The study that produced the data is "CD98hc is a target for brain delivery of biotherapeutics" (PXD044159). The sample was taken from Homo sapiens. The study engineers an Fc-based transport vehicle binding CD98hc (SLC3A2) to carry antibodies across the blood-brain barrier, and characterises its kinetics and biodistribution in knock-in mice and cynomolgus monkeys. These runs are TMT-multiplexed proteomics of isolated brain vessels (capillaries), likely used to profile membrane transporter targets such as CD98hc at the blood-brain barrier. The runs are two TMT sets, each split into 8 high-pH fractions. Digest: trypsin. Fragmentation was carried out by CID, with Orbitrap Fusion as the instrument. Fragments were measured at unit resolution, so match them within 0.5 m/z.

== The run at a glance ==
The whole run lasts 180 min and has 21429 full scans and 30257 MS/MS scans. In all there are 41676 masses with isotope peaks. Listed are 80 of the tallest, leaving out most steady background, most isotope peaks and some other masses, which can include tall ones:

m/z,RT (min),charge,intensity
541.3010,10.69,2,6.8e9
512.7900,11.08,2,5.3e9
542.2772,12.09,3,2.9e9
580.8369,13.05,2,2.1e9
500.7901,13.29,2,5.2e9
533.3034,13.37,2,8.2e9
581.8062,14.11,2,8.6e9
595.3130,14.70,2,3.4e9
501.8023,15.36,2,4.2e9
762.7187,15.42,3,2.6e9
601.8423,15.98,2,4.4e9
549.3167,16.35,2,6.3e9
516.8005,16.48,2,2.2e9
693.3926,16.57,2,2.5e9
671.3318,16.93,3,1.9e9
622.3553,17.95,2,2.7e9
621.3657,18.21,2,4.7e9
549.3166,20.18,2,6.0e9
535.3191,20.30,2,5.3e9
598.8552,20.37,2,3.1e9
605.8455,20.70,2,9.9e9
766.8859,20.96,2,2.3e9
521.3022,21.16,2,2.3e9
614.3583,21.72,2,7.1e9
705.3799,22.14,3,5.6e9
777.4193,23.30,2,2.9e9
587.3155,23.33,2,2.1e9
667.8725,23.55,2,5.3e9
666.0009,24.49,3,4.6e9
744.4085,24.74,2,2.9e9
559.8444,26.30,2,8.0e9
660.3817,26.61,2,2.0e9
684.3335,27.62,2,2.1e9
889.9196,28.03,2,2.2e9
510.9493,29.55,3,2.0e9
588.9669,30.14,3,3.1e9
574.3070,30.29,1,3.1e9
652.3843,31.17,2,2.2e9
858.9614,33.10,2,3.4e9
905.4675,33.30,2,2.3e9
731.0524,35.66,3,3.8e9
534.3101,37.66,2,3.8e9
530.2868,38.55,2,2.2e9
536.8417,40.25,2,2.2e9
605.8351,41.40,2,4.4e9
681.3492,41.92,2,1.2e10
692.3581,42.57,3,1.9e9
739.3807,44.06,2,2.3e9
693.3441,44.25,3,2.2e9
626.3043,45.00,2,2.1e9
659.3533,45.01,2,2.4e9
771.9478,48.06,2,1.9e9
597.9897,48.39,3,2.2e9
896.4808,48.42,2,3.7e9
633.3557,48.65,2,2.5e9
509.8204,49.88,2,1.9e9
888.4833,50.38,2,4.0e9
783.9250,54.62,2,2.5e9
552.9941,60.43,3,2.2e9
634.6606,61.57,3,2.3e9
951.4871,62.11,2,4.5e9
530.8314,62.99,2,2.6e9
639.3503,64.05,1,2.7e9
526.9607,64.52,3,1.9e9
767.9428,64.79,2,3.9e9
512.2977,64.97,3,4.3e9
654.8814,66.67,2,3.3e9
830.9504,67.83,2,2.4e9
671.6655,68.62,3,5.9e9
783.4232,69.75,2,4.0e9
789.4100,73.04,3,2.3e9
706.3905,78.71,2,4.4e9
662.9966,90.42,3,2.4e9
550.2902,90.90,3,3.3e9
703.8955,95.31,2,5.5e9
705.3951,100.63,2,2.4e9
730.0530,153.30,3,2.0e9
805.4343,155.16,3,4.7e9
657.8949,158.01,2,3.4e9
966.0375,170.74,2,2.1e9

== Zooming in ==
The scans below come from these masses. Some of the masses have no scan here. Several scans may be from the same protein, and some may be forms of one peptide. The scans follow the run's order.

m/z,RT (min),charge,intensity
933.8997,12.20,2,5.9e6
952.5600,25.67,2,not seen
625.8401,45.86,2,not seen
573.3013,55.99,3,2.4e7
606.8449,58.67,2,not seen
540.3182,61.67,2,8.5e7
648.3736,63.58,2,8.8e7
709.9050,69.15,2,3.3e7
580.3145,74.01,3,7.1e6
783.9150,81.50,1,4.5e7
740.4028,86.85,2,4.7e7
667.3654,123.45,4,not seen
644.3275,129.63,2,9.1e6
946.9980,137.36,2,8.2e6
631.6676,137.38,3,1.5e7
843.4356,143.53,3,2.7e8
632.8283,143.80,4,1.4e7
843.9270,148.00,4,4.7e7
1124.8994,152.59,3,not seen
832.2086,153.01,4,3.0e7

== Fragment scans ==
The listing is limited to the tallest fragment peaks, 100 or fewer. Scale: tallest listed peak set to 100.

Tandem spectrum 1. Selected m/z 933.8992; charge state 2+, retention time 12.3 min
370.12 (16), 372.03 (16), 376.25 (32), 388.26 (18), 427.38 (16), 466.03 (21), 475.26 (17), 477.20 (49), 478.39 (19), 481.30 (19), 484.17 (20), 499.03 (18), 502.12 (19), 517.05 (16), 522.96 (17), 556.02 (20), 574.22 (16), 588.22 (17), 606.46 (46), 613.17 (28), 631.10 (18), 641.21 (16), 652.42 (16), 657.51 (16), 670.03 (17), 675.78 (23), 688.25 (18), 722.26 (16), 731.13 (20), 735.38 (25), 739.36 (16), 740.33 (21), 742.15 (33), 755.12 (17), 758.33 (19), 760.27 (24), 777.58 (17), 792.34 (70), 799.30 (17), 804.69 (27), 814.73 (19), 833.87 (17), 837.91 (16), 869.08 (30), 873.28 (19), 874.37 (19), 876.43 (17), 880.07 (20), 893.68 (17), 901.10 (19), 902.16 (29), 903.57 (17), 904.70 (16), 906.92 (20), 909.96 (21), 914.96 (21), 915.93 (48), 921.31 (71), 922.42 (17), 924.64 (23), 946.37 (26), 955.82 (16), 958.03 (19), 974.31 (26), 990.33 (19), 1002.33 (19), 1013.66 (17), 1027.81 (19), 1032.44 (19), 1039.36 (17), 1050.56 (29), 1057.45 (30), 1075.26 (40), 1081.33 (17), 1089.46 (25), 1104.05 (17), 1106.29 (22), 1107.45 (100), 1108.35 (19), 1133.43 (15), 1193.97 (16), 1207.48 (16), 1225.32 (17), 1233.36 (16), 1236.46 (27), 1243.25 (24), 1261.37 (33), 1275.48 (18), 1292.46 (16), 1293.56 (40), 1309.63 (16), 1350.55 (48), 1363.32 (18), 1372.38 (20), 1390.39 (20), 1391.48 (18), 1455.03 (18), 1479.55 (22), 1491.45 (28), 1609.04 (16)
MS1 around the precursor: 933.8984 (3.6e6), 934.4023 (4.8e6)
Rank 1: EEEEGGEGEEGEETK(tmt) [99%]
Source protein: Neurofilament light polypeptide (NEFL, P07196)
Fragment assignments: y8 (1107.45), y6 (921.31), y5 (792.34), y2 (477.20), y11 (1350.55), y3 (606.46), y10 (1293.56), b10 (1075.26), b12 (1261.37), b7-H2O (742.15), y1 (376.25), y7 (1050.56), b6-H2O (613.17), b14 (1491.45), y9 (1236.46), y8-H2O (1089.46), y4 (735.38), b7 (760.27), y11²⁺ (675.78), y12 (1479.55), y12²⁺ (740.33), b13 (1390.39), b13-H2O (1372.38), y8 13C (1108.35), y2 13C (478.39), y7-H2O (1032.44), b6 (631.10), y10-H2O (1275.48), b4-H2O (499.03), b13 13C (1391.48), y6 13C (922.42), b8-H2O (799.30), b3-H2O (370.12), b5 (574.22), b4 (517.05)

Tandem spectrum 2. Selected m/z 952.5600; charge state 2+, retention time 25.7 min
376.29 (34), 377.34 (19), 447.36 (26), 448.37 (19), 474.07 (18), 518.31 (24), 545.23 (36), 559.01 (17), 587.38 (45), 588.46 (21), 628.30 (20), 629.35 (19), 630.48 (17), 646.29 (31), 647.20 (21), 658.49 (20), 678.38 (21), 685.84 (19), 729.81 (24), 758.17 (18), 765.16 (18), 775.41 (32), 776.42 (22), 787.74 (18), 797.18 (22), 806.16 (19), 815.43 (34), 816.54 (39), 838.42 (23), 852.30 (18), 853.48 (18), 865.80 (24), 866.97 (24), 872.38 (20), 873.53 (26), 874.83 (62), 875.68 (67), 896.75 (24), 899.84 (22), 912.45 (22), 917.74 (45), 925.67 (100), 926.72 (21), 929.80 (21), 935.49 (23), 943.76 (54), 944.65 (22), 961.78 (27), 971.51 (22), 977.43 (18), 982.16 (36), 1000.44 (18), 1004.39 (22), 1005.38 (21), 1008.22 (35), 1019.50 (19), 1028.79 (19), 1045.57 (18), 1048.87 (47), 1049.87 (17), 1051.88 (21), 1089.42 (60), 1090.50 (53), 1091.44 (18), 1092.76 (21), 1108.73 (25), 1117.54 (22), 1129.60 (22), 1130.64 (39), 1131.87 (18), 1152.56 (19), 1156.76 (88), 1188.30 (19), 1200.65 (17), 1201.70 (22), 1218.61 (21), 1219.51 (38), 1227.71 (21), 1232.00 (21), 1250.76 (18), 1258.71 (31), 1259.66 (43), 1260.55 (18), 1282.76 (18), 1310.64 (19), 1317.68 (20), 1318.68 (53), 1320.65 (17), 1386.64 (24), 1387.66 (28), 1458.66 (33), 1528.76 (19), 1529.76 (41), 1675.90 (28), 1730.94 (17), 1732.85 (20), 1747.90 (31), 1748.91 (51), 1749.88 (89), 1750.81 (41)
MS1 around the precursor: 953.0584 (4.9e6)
Rank 1: (tmt)-K(tmt)VEGAGEEQAAK(tmt) [99%]
Source protein: Neurofilament light polypeptide (NEFL, P07196)
Fragment assignments: b5-H2O (925.67), y9 (1089.42), p-H2O²⁺ (943.76), b1 (587.38), y9²⁺ (545.23), b3 (815.43), y1 (376.29), y5 (775.41), b8 (1258.71), y4 (646.29), y2 (447.36), b9 (1386.64), y3 (518.31), b7 (1129.60), y10 (1218.61), b5-H2O 13C (926.72), b1 13C (588.46), a2 (658.49), b4 (872.38), y11 (1317.68), y4-H2O (628.30), b11 (1528.76), b6 (1000.44)

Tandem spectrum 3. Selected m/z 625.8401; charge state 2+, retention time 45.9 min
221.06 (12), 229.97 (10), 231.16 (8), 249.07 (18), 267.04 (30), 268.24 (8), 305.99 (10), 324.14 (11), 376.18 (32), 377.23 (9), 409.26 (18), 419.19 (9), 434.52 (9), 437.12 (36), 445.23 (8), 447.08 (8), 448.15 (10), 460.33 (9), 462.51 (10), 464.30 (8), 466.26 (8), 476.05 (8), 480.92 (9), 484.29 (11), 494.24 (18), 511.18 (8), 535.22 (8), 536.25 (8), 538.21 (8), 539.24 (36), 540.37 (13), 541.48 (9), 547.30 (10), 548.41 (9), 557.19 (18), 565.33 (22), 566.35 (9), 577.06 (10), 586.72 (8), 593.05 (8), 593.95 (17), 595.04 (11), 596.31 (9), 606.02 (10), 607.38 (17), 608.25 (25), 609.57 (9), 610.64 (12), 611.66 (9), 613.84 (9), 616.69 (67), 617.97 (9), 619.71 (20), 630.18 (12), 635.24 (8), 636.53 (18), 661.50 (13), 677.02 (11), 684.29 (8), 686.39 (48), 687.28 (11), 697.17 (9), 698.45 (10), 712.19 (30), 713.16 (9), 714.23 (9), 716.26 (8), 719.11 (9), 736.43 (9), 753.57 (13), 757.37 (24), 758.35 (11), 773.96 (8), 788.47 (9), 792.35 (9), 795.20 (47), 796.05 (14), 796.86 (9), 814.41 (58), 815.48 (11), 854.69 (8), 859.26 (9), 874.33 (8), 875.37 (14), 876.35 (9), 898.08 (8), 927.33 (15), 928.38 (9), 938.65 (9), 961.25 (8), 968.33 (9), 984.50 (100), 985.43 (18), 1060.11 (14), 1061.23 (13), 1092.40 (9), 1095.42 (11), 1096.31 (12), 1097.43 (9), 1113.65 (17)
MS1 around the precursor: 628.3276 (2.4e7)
Rank 1: HEGLGAFYK(tmt) [99%]
Source protein: Mitochondrial adenyl nucleotide antiporter SLC25A24 (SLC25A24, Q6NUK1)
Fragment assignments: y7 (984.50), p-H2O²⁺ (616.69), y5 (814.41), y3 (686.39), y2 (539.24), b4 (437.12), y1 (376.18), b2 (267.04), b7 (712.19), y4 (757.37), y7 13C (985.43), b5 (494.24), b2-H2O (249.07), y8 (1113.65), b8 (875.37), y2 13C (540.37), y5 13C (815.48), b3 (324.14), y4 13C (758.35), y3 13C (687.28), b3-H2O (305.99), y1 13C (377.23), b7 13C (713.16), b8 13C (876.35)

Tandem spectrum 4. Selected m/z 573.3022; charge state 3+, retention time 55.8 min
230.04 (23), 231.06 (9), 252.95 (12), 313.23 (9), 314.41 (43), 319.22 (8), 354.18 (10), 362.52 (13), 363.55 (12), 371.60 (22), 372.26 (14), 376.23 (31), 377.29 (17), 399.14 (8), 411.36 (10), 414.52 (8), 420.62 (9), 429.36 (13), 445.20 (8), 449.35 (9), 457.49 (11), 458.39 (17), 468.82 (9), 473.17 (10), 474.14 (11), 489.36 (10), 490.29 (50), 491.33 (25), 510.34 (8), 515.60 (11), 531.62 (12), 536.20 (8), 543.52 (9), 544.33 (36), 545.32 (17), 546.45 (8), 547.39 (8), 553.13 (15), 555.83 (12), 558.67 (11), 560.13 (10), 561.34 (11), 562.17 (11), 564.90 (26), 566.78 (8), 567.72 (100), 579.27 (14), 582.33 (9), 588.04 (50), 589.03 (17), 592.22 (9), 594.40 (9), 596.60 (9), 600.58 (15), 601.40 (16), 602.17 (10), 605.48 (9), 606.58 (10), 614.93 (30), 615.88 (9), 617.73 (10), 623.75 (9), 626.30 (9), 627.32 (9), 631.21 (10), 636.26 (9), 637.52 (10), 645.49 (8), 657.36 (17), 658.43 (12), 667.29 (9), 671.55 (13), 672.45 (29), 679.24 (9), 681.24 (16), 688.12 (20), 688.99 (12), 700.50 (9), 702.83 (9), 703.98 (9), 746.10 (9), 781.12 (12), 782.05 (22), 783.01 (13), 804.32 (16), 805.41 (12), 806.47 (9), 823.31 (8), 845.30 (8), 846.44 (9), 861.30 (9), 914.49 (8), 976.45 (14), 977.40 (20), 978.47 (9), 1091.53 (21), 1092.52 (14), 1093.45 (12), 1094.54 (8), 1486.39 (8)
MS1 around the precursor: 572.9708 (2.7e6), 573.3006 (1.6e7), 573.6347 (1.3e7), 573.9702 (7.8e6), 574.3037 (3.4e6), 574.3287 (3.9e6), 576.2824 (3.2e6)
Rank 1: (tmt)-AQDLFGDDHNK(tmt) [99%]
Source protein: Melanotransferrin (MELTF, P08582)
Fragment assignments: y8²⁺ (588.04), y2 (490.29), y3²⁺ (314.41), b3 (544.33), y1 (376.23), b9²⁺ (614.93), b8 (1091.53), b3 13C (545.32), b4 (657.36), b7 (976.45), b8 13C (1092.52), y5²⁺ or b2 (429.36), y3 (627.32), y9²⁺ (645.49), y6 (914.49)

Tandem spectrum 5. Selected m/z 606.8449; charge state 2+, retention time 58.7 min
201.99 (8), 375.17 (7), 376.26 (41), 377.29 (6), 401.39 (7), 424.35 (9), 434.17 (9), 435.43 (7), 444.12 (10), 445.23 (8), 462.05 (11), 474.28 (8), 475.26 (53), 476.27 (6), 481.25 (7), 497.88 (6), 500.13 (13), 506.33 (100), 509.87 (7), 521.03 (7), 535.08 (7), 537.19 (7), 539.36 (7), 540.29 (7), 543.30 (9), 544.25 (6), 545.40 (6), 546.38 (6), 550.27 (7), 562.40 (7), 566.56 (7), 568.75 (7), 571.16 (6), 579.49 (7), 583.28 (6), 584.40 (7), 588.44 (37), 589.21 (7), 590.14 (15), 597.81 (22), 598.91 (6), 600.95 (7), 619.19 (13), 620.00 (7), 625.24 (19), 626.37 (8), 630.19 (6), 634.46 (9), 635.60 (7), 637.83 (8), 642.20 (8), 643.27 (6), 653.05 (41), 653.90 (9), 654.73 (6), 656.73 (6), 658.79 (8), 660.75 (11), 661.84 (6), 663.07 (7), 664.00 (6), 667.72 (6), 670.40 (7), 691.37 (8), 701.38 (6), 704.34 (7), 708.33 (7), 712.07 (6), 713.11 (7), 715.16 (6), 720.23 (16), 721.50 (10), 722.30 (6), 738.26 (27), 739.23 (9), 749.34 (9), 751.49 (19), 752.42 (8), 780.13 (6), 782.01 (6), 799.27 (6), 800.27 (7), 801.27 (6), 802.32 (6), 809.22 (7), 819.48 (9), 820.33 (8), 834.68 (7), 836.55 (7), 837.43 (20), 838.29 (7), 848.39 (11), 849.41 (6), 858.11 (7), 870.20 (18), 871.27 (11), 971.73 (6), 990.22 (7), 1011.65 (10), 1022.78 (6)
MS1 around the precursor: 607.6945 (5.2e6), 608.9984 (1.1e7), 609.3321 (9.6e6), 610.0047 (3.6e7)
Rank 1: SNPYYIVK(tmt) [98%]
Source protein: Structural maintenance of chromosomes protein 3 (SMC3, Q9UQE7)
Fragment assignments: y6²⁺ (506.33), y2 (475.26), y1 (376.26), y3 (588.44), b6 (738.26), p-H2O²⁺ (597.81), b7 (837.43), y4 (751.49), b5 (625.24), b6-H2O (720.23), b4 (462.05), y6 (1011.65), b4-H2O (444.12), b6 13C (739.23), a4 (434.17), b7-H2O (819.48), b2 (201.99), b5 13C (626.37), y4 13C (752.42), b7 13C (838.29), y1 13C (377.29), y2 13C (476.27)

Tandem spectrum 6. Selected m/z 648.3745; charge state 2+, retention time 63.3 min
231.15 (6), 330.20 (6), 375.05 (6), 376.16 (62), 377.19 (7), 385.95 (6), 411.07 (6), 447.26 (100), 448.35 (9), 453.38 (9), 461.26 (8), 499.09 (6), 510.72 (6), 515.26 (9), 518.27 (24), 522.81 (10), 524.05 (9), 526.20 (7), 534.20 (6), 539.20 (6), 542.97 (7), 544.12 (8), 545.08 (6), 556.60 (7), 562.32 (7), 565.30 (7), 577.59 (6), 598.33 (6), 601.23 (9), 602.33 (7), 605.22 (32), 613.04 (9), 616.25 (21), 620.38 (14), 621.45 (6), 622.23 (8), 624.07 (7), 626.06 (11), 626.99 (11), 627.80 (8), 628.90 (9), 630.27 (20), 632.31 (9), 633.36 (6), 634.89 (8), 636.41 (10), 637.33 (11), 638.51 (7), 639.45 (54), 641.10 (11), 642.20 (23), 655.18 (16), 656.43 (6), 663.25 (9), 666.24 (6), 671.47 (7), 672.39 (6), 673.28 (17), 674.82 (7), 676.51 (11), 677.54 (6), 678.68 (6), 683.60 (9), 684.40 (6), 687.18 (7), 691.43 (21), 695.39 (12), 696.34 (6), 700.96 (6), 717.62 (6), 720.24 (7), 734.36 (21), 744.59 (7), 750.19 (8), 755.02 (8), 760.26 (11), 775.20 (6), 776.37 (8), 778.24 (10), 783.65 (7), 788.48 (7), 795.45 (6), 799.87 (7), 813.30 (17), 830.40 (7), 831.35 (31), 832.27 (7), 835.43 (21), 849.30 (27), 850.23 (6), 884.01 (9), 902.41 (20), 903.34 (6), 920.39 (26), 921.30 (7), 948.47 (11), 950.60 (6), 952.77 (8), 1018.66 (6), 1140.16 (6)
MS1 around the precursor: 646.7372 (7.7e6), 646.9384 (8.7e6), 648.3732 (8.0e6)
Rank 1: FTVLTESAAK(tmt) [99%]
Source protein: Neurofilament light polypeptide (NEFL, P07196)
Fragment assignments: y2 (447.26), y1 (376.16), p-H2O²⁺ (639.45), y4 (605.22), b8-H2O (831.35), b8 (849.30), b9 (920.39), y3 (518.27), y5 (734.36), b6 (691.43), y6 (835.43), b9-H2O (902.41), b6-H2O (673.28), y7 (948.47), b7-H2O (760.26), b7 (778.24), a6 (663.25), y2 13C (448.35), b4 (461.26), b9 13C (921.30), y1 13C (377.19), b5 (562.32), b8-H2O 13C (832.27), b8 13C (850.23), b3-H2O (330.20), b9-H2O 13C (903.34)

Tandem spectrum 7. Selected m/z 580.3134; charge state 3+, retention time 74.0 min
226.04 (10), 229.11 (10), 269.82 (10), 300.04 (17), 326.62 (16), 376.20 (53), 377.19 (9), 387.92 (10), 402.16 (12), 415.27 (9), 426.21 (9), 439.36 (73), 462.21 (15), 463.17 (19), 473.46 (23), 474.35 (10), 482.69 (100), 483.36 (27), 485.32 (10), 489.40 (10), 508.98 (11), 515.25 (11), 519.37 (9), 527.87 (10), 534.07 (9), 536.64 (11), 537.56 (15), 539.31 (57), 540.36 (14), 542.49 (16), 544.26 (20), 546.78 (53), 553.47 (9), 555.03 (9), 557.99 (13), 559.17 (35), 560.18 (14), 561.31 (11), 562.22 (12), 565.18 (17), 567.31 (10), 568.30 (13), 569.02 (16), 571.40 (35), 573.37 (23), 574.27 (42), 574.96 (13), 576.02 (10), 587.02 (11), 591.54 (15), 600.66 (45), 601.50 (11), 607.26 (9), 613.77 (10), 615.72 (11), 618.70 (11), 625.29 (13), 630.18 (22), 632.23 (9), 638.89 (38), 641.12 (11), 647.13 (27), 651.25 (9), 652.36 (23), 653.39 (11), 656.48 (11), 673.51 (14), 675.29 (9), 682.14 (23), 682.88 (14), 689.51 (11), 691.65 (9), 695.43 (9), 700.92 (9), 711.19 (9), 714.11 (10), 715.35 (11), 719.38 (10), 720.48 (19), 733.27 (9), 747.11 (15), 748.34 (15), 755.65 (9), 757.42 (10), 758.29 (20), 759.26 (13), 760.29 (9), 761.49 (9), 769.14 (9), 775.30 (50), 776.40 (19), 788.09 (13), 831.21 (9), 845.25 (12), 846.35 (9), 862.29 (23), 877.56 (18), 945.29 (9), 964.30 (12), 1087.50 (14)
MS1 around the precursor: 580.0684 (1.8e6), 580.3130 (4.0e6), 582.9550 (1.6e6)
Rank 1: (tmt)-EQDIEDQLYK(tmt) [95%]
Source protein: E3 ubiquitin-protein ligase TRIM8 (TRIM8, Q9BZR9)
Fragment assignments: y5-H2O²⁺ (439.36), y2 (539.31), y1 (376.20), b8²⁺ (600.66), y3 (652.36), b7²⁺ (544.26), y2 13C (540.36), b7 (1087.50), b4 (715.35), y3 13C (653.39), y1 13C (377.19)

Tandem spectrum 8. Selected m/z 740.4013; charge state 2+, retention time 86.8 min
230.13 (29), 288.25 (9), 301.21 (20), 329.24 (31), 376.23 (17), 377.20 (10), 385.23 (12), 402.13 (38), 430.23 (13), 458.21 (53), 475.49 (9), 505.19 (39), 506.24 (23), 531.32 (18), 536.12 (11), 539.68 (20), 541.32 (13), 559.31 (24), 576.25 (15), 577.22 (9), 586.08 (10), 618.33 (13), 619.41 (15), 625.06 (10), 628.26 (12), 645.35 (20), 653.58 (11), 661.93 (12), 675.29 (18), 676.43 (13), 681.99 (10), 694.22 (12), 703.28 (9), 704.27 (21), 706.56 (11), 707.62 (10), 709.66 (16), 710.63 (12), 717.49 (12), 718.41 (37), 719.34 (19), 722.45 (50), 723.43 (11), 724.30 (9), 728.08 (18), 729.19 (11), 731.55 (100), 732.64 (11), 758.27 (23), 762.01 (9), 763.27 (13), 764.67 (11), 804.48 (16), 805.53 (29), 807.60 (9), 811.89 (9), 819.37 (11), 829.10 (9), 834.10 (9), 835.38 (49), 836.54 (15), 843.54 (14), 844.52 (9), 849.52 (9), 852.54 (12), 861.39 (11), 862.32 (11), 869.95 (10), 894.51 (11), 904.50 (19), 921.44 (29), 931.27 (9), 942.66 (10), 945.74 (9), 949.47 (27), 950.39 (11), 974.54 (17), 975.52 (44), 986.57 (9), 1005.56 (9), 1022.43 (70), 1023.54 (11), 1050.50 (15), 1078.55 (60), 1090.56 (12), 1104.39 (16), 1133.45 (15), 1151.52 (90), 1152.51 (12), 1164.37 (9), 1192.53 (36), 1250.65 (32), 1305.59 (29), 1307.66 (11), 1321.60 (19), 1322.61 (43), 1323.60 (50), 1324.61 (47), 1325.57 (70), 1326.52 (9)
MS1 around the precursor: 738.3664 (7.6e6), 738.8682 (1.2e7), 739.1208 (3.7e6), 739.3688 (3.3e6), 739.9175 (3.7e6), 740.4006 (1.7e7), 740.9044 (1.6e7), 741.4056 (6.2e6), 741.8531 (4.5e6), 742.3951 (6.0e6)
Rank 1: (tmt)-VETYLNENLR [99%]
Source protein: Structural maintenance of chromosomes protein 3 (SMC3, Q9UQE7)
Fragment assignments: p-H2O²⁺ (731.55), y9 (1151.52), y8 (1022.43), b7 (1078.55), b2 (458.21), b4 (722.45), b5 (835.38), y3 (402.13), b8 (1192.53), b1 (329.24), y7 (921.44), b9 (1305.59), b6 (949.47), b3 (559.31), y6 (758.27), b4-H2O (704.27), y5 (645.35), a1 (301.21), a3 or y4 (531.32), y9²⁺ (576.25), b5 13C (836.54), a2 (430.23), b3-H2O (541.32), y5-NH3 (628.26), y9 13C (1152.51), y8 13C (1023.54), b6 13C (950.39), b4 13C (723.43), y2 (288.25)

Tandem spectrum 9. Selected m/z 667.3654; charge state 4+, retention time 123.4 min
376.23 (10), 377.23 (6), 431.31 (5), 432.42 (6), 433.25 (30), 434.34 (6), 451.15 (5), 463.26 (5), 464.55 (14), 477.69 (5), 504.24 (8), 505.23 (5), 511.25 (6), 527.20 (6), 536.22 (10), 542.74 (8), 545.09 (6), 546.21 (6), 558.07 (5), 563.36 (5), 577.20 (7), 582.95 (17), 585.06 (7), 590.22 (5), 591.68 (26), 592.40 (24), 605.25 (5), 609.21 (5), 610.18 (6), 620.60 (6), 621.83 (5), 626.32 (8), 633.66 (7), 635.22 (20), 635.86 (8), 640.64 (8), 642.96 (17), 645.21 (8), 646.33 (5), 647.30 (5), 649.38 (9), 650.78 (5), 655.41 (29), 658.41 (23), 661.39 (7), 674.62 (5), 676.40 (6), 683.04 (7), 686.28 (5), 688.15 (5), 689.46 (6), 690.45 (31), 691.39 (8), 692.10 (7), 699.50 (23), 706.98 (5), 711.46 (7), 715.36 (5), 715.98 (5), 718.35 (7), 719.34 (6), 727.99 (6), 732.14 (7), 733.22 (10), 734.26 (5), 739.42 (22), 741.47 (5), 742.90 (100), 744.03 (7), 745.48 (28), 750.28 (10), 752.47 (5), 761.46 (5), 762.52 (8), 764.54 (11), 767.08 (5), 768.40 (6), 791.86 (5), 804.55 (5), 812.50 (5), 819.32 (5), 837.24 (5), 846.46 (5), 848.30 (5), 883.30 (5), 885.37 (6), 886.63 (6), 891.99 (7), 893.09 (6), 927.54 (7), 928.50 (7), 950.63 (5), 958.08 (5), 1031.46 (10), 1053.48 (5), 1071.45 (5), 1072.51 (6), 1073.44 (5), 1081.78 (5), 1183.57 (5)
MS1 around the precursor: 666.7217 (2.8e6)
Rank 1: (tmt)-IQAEQVDAVTLSGEDIYTAGK(tmt) [99%]
Source protein: Melanotransferrin (MELTF, P08582)
Fragment assignments: b11-H2O²⁺ (690.45), y2 (433.25), y9²⁺ (591.68), b11²⁺ (699.50), y10²⁺ (635.22), b10²⁺ (642.96), y1 (376.23), b17²⁺ (1031.46), y5-H2O (750.28), y10-H2O²⁺ (626.32), y3 (504.24), y5 (768.40), y2 13C (434.34), y4 (605.25), b9 (1183.57)

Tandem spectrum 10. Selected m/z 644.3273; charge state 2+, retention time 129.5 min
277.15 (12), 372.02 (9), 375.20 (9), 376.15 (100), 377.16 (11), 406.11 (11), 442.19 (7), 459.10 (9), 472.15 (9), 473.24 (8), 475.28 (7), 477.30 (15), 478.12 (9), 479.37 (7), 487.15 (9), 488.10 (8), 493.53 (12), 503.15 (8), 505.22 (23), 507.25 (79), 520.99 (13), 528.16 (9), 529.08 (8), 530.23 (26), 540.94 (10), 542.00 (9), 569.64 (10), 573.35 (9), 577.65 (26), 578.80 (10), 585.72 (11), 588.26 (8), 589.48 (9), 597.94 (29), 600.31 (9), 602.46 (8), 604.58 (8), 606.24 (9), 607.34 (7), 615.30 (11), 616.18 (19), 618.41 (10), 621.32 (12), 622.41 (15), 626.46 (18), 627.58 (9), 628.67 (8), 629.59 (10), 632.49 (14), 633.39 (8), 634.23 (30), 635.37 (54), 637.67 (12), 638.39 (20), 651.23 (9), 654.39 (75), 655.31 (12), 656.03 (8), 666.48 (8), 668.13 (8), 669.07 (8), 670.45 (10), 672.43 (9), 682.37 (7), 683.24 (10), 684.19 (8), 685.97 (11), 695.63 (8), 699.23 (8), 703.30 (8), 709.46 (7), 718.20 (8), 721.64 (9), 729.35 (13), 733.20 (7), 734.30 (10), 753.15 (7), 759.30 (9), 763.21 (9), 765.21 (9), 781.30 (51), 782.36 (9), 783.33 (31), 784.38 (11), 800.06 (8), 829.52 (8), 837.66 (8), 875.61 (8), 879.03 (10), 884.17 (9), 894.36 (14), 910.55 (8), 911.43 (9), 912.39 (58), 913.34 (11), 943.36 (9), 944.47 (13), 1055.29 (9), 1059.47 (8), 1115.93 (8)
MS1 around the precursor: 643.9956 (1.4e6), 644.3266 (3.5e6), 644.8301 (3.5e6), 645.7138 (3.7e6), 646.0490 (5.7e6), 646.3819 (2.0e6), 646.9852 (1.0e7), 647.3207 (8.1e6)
Rank 1: LDFEEFMK(tmt) [99%]
Source protein: Mitochondrial adenyl nucleotide antiporter SLC25A24 (SLC25A24, Q6NUK1)
Fragment assignments: b3 or y1 (376.15), y2 (507.25), y3 (654.39), y5 (912.39), p-H2O²⁺ (635.37), b6 (781.30), y4 (783.33), b5 (634.23), y6²⁺ (530.23), b4 (505.22), b5-H2O (616.18), b7-H2O (894.36), y3 13C (655.31), y5 13C (913.34), y4 13C (784.38), b4-H2O (487.15), b6 13C (782.36), y6 (1059.47)

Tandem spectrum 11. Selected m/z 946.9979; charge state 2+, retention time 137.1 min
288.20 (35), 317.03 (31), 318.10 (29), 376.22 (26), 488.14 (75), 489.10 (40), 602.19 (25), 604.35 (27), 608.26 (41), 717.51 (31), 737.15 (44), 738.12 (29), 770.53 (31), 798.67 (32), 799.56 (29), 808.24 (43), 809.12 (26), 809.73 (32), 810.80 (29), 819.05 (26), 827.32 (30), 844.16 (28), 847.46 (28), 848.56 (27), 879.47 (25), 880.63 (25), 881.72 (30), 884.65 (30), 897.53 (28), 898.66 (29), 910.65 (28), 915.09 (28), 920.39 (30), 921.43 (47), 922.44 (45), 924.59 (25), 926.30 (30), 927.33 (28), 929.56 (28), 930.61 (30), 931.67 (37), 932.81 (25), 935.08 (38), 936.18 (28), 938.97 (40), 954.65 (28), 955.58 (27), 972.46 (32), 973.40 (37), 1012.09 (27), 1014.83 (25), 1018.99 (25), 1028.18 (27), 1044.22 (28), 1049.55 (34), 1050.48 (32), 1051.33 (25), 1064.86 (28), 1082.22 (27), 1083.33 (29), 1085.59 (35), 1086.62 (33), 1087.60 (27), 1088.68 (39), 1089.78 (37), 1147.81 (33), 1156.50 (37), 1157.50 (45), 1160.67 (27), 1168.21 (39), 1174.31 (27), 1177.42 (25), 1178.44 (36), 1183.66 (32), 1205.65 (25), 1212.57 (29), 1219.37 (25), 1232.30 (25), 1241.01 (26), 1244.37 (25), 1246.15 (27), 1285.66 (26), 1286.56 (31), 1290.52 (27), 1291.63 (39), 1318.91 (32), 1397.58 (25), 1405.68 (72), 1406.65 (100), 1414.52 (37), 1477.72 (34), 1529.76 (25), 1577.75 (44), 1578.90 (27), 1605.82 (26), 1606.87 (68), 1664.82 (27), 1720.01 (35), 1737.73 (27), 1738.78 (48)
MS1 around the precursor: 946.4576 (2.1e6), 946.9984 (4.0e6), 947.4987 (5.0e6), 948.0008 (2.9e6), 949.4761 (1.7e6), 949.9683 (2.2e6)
Rank 1: (tmt)-SYQEAIQQLDAELR [99%]
Source protein: Neurofilament heavy polypeptide (NEFH, P12036)
Fragment assignments: y4 (488.14), b10 (1405.68), b6 (921.43), b4 (737.15), b5 (808.24), b3 (608.26), y10 (1156.50), y2 (288.20), y9 (1085.59), b7 (1049.55), y8 (972.46), b1 (317.03), y7 (844.16), b9 (1290.52), y11 (1285.66), b5 13C (809.12), b12 (1605.82), b8 (1177.42)

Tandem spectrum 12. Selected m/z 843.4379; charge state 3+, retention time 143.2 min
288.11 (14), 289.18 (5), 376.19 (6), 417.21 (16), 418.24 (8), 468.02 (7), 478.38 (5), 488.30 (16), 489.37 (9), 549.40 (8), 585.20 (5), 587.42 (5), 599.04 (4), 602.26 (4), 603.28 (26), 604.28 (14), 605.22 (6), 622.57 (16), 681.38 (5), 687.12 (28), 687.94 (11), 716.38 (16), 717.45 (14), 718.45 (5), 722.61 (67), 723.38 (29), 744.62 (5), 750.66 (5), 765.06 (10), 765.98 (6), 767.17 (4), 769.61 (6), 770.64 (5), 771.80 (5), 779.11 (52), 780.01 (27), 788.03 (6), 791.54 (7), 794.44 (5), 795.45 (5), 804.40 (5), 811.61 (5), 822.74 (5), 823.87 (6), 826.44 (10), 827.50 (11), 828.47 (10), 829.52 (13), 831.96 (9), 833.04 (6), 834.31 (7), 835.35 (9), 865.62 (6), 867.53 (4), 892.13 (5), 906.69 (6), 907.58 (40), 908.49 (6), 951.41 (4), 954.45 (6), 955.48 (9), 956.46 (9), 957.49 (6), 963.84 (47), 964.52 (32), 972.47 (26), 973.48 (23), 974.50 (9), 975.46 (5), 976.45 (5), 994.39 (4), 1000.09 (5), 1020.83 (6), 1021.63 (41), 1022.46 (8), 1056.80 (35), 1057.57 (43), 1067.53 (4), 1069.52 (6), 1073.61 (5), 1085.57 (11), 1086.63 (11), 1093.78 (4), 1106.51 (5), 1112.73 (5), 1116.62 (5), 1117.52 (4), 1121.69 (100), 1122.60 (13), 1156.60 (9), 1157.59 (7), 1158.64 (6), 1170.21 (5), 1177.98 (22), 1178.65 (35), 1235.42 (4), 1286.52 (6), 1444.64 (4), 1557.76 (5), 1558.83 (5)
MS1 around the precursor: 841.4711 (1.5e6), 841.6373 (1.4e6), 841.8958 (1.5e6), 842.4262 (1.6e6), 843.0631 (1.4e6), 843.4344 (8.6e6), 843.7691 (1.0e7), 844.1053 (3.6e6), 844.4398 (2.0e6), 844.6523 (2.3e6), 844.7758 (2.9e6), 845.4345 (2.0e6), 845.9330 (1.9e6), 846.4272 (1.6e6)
Relative to scan 11, the neutral mass is about 635.31 Da heavier. Shared peaks include that scan's y2, y4, y8, y9 and y10.
Rank 1: (tmt)-HQADIASYQEAIQQLDAELR [99%]
Source protein: Neurofilament heavy polypeptide (NEFH, P12036)
Fragment assignments: b11²⁺ (722.61), b12²⁺ (779.11), b15²⁺ (963.84), b17²⁺ (1056.80), b10²⁺ (687.12), y5 (603.28), y8 (972.47), b19²⁺ (1177.98), y4 (488.30), y3 (417.21), y6 (716.38), b9²⁺ (622.57), y2 (288.11), y5 13C (604.28), y9 (1085.57), y7-NH3 (827.50), y7-H2O (826.44), y10 (1156.60), y8-NH3 (955.48), y10 13C (1157.59), b5 (794.44), b4 (681.38), y9-H2O (1067.53)

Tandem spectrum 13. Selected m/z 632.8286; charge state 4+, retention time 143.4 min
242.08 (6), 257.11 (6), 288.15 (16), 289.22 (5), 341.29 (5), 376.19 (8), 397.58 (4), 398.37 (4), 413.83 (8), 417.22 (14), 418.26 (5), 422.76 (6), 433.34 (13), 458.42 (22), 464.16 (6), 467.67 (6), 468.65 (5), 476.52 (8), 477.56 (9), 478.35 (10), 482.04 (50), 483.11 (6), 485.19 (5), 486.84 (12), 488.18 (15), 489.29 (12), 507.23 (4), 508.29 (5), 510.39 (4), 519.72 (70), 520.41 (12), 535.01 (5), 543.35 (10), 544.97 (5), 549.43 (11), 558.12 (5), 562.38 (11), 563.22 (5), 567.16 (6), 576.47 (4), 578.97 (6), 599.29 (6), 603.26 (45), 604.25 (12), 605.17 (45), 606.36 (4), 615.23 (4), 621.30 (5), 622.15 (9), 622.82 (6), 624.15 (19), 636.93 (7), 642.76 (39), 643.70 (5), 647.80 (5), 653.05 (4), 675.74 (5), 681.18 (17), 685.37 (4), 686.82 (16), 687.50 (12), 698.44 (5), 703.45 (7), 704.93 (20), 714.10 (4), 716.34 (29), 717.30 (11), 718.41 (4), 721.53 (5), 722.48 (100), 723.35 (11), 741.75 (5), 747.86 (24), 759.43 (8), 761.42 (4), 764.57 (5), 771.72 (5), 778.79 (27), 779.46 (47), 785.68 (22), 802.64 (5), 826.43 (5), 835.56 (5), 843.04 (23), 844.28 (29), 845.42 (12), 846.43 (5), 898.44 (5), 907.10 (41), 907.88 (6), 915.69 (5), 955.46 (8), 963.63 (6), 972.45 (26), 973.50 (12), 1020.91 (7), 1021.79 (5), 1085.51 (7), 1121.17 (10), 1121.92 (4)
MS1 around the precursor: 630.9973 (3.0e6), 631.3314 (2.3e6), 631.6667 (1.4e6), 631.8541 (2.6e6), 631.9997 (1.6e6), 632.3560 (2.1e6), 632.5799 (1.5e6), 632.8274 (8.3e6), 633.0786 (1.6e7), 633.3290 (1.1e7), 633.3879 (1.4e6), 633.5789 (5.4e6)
Same neutral mass as scan 12, in a different charge state and at about the same time. Shared peaks include that scan's b12²⁺, y2, y3, y4, y5, y6, y8 and y9.
Rank 1: (tmt)-HQADIASYQEAIQQLDAELR [99%]
Source protein: Neurofilament heavy polypeptide (NEFH, P12036)
Fragment assignments: b11²⁺ (722.48), y5 (603.26), b14²⁺ (907.10), y7 (844.28), y6 (716.34), b12²⁺ (778.79), y8 (972.45), b13²⁺ (843.04), b4 (681.18), b10²⁺ (686.82), y2 (288.15), y4 (488.18), y3 (417.22), b6²⁺ (433.34), y5 13C (604.25), y8 13C (973.50), y8²⁺ (486.84), y7 13C (845.42), y6 13C (717.30), y9²⁺ (543.35), b18²⁺ (1121.17), y8-NH3 (955.46), y9 (1085.51), y10²⁺ (578.97), y3 13C (418.26), y7-H2O (826.43)

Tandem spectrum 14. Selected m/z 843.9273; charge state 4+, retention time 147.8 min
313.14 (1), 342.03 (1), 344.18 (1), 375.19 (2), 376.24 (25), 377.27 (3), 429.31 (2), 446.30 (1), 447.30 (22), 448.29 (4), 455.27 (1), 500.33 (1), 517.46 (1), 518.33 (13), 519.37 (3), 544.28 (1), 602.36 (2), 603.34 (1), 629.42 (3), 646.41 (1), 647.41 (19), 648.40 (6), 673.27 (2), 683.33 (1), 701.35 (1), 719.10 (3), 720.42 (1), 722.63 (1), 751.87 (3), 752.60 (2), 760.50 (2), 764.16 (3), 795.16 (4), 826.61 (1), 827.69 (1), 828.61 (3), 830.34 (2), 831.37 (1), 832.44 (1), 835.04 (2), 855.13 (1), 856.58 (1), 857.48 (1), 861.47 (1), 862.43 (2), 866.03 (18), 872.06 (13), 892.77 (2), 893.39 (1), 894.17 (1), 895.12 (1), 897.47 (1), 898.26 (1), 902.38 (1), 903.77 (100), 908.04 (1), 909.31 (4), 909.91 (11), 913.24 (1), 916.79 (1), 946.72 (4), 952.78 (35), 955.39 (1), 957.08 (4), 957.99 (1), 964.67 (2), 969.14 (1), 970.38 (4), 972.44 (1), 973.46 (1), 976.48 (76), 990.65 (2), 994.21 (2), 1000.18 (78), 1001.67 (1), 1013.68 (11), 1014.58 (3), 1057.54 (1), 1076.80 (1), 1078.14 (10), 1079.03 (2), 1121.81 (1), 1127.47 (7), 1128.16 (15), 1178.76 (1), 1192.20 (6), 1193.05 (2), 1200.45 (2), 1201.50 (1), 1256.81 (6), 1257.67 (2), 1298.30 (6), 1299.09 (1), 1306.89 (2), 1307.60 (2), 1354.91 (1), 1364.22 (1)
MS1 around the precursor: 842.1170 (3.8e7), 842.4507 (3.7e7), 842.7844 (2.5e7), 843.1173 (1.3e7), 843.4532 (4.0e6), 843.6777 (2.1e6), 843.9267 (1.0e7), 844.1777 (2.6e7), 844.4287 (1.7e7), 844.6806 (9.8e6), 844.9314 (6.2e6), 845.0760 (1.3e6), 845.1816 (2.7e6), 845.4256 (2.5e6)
Rank 1: (tmt)-SFPSYYTSHVQEEQIEVEETIEAAK(tmt) [99%]
Source protein: Neurofilament light polypeptide (NEFL, P07196)
Fragment assignments: y1 (376.24), y2 (447.30), y4 (647.41), y3 (518.33), b15²⁺ (1013.68), b16²⁺ (1078.14), b17²⁺ (1127.47), b18²⁺ (1192.20), b19²⁺ (1256.81), y2 13C (448.29), y12²⁺ (795.16), b14²⁺ (957.08), b12²⁺ (828.61), y1 13C (377.27), y4-H2O (629.42), y3 13C (519.37), y5 (760.50)

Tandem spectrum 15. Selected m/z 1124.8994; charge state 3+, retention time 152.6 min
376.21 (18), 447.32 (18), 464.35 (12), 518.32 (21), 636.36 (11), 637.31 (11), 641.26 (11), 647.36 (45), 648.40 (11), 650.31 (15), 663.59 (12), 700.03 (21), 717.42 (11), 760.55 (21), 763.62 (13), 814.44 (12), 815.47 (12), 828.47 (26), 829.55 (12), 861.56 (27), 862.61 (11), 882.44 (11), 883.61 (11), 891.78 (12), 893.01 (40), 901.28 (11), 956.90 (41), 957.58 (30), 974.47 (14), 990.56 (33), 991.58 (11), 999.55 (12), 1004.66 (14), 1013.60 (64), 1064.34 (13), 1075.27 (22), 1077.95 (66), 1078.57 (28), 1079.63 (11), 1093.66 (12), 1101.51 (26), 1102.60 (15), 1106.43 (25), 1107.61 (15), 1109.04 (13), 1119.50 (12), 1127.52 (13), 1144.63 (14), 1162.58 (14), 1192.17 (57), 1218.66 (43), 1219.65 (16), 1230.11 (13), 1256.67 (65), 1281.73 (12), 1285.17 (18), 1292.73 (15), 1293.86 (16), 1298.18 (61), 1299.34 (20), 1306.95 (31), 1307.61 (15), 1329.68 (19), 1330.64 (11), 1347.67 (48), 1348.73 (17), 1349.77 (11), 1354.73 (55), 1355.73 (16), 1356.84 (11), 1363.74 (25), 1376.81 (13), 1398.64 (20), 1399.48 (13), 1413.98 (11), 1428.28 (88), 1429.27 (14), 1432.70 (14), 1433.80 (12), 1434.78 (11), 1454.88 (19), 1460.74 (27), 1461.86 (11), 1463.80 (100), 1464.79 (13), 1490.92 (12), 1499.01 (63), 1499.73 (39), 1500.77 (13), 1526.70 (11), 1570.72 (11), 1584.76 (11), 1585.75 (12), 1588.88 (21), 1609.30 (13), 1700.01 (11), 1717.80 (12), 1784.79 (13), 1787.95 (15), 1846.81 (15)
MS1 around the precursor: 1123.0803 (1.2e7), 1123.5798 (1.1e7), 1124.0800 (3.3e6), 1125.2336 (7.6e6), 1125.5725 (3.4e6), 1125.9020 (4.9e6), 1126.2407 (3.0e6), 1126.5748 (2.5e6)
The same neutral mass as scan 14, in a different charge state, but 5 min later. Recurring here: scan 14's b17²⁺, b18²⁺, b19²⁺, y1, y2, y3, y4 and y5.
Rank 1: (tmt)-SFPSYYTSHVQEEQIEVEETIEAAK(tmt) [99%]
Source protein: Neurofilament light polypeptide (NEFL, P07196)
Fragment assignments: b23²⁺ (1463.80), b22²⁺ (1428.28), b16²⁺ (1077.95), b19²⁺ (1256.67), b15²⁺ (1013.60), b24²⁺ (1499.01), b20-H2O²⁺ (1298.18), b18²⁺ (1192.17), y10 (1347.67), y4 (647.36), y9 (1218.66), b14²⁺ (956.90), b13²⁺ (893.01), y7 (990.56), b20²⁺ (1306.95), y6 (861.56), y11 (1460.74), b12²⁺ (828.47), b10²⁺ (700.03), y5 (760.55), y3 (518.32), y12 (1588.88), b10 (1398.64), y10-H2O (1329.68), y1 (376.21), y2 (447.32), y10 13C (1348.73), y9 13C (1219.65), b9²⁺ (650.31), b8 (1162.58), b15-H2O²⁺ (1004.66), b6 (974.47), b13 (1784.79), b10 13C (1399.48), b17²⁺ (1127.52), y20²⁺ (1281.73), b2 (464.35), y8 (1119.50), y13 (1717.80), y6 13C (862.61), y7 13C (991.58), y11 13C (1461.86), b11 (1526.70)

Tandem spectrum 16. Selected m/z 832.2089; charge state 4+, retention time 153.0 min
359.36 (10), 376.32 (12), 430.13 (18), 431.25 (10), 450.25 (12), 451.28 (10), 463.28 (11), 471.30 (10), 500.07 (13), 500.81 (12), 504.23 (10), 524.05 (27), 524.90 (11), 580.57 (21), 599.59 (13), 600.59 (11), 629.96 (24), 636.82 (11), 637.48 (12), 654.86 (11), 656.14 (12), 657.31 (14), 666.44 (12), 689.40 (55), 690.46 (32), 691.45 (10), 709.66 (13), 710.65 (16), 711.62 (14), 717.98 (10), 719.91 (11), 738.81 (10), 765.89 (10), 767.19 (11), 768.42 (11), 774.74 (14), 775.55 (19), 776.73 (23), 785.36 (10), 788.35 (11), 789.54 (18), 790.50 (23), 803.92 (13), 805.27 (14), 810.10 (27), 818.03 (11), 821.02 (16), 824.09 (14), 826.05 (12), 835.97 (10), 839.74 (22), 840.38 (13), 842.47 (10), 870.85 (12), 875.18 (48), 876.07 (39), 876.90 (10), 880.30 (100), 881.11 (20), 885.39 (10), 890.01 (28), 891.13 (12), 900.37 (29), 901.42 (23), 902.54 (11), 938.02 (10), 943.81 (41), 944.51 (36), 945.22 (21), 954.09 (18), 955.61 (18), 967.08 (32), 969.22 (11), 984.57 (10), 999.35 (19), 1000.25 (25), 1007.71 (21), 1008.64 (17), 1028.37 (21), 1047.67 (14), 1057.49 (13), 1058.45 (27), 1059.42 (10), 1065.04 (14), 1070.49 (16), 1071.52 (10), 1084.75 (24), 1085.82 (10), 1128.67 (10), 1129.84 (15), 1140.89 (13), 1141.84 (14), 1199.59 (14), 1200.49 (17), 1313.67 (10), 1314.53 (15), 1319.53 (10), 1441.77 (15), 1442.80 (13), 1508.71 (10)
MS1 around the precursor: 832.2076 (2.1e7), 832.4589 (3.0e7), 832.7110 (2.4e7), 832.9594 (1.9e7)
Rank 1: (tmt)-SLPEEDVAEIQHAEEFLIK(tmt)PESK(tmt) [99%]
Source protein: H/ACA ribonucleoprotein complex subunit DKC1 (DKC1, O60832)
Fragment assignments: b19³⁺ or b14-H2O²⁺ (880.30), y4 (689.40), y11²⁺ (875.18), y12²⁺ (943.81), y4 13C (690.46), b6 (900.37), y13²⁺ (1007.71), b15²⁺ (954.09), b12²⁺ (789.54), b8 (1070.49), b9 (1199.59), b18²⁺ (1140.89), y1 (376.32), y2 (463.28), b8 13C (1071.52), y15²⁺ (1128.67), b19²⁺ (1319.53), b5 (785.36)

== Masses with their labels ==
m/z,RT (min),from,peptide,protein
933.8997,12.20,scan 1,EEEEGGEGEEGEETK(tmt),NEFL
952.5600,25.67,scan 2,(tmt)-K(tmt)VEGAGEEQAAK(tmt),NEFL
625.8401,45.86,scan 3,HEGLGAFYK(tmt),SLC25A24
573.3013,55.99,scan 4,(tmt)-AQDLFGDDHNK(tmt),MELTF
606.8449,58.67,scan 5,SNPYYIVK(tmt),SMC3
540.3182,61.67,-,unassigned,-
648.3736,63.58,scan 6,FTVLTESAAK(tmt),NEFL
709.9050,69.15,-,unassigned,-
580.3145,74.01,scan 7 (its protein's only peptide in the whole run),(tmt)-EQDIEDQLYK(tmt),TRIM8 (rests on one peptide)
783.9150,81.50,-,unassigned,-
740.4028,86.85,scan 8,(tmt)-VETYLNENLR,SMC3
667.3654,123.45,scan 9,(tmt)-IQAEQVDAVTLSGEDIYTAGK(tmt),MELTF
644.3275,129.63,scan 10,LDFEEFMK(tmt),SLC25A24
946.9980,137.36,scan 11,(tmt)-SYQEAIQQLDAELR,NEFH
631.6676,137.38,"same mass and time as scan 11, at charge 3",(tmt)-SYQEAIQQLDAELR,NEFH
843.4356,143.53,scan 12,(tmt)-HQADIASYQEAIQQLDAELR,NEFH
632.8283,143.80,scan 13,(tmt)-HQADIASYQEAIQQLDAELR,NEFH
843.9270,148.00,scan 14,(tmt)-SFPSYYTSHVQEEQIEVEETIEAAK(tmt),NEFL
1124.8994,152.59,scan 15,(tmt)-SFPSYYTSHVQEEQIEVEETIEAAK(tmt),NEFL
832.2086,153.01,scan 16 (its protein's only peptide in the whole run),(tmt)-SLPEEDVAEIQHAEEFLIK(tmt)PESK(tmt),DKC1 (rests on one peptide)

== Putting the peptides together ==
- Scans 1, 2, 6, 14 and 15: 4 peptides of Neurofilament light polypeptide (NEFL, P07196). These scans cover residues 284-293, 438-462, 507-521 and 529-540 of its 543 residues.
- Scans 3 and 10: 2 peptides of Mitochondrial adenyl nucleotide antiporter SLC25A24 (SLC25A24, Q6NUK1). These scans cover residues 75-82 and 337-345 of its 477 residues.
- Scans 4 and 9: 2 peptides of Melanotransferrin (MELTF, P08582). These scans cover residues 410-430 and 645-655 of its 738 residues.
- Scans 5 and 8: 2 peptides of Structural maintenance of chromosomes protein 3 (SMC3, Q9UQE7). These scans cover residues 133-140 and 828-837 of its 1217 residues.
- Scans 11, 12 and 13: 2 peptides of Neurofilament heavy polypeptide (NEFH, P12036). These scans cover residues 353-372 of its 1020 residues.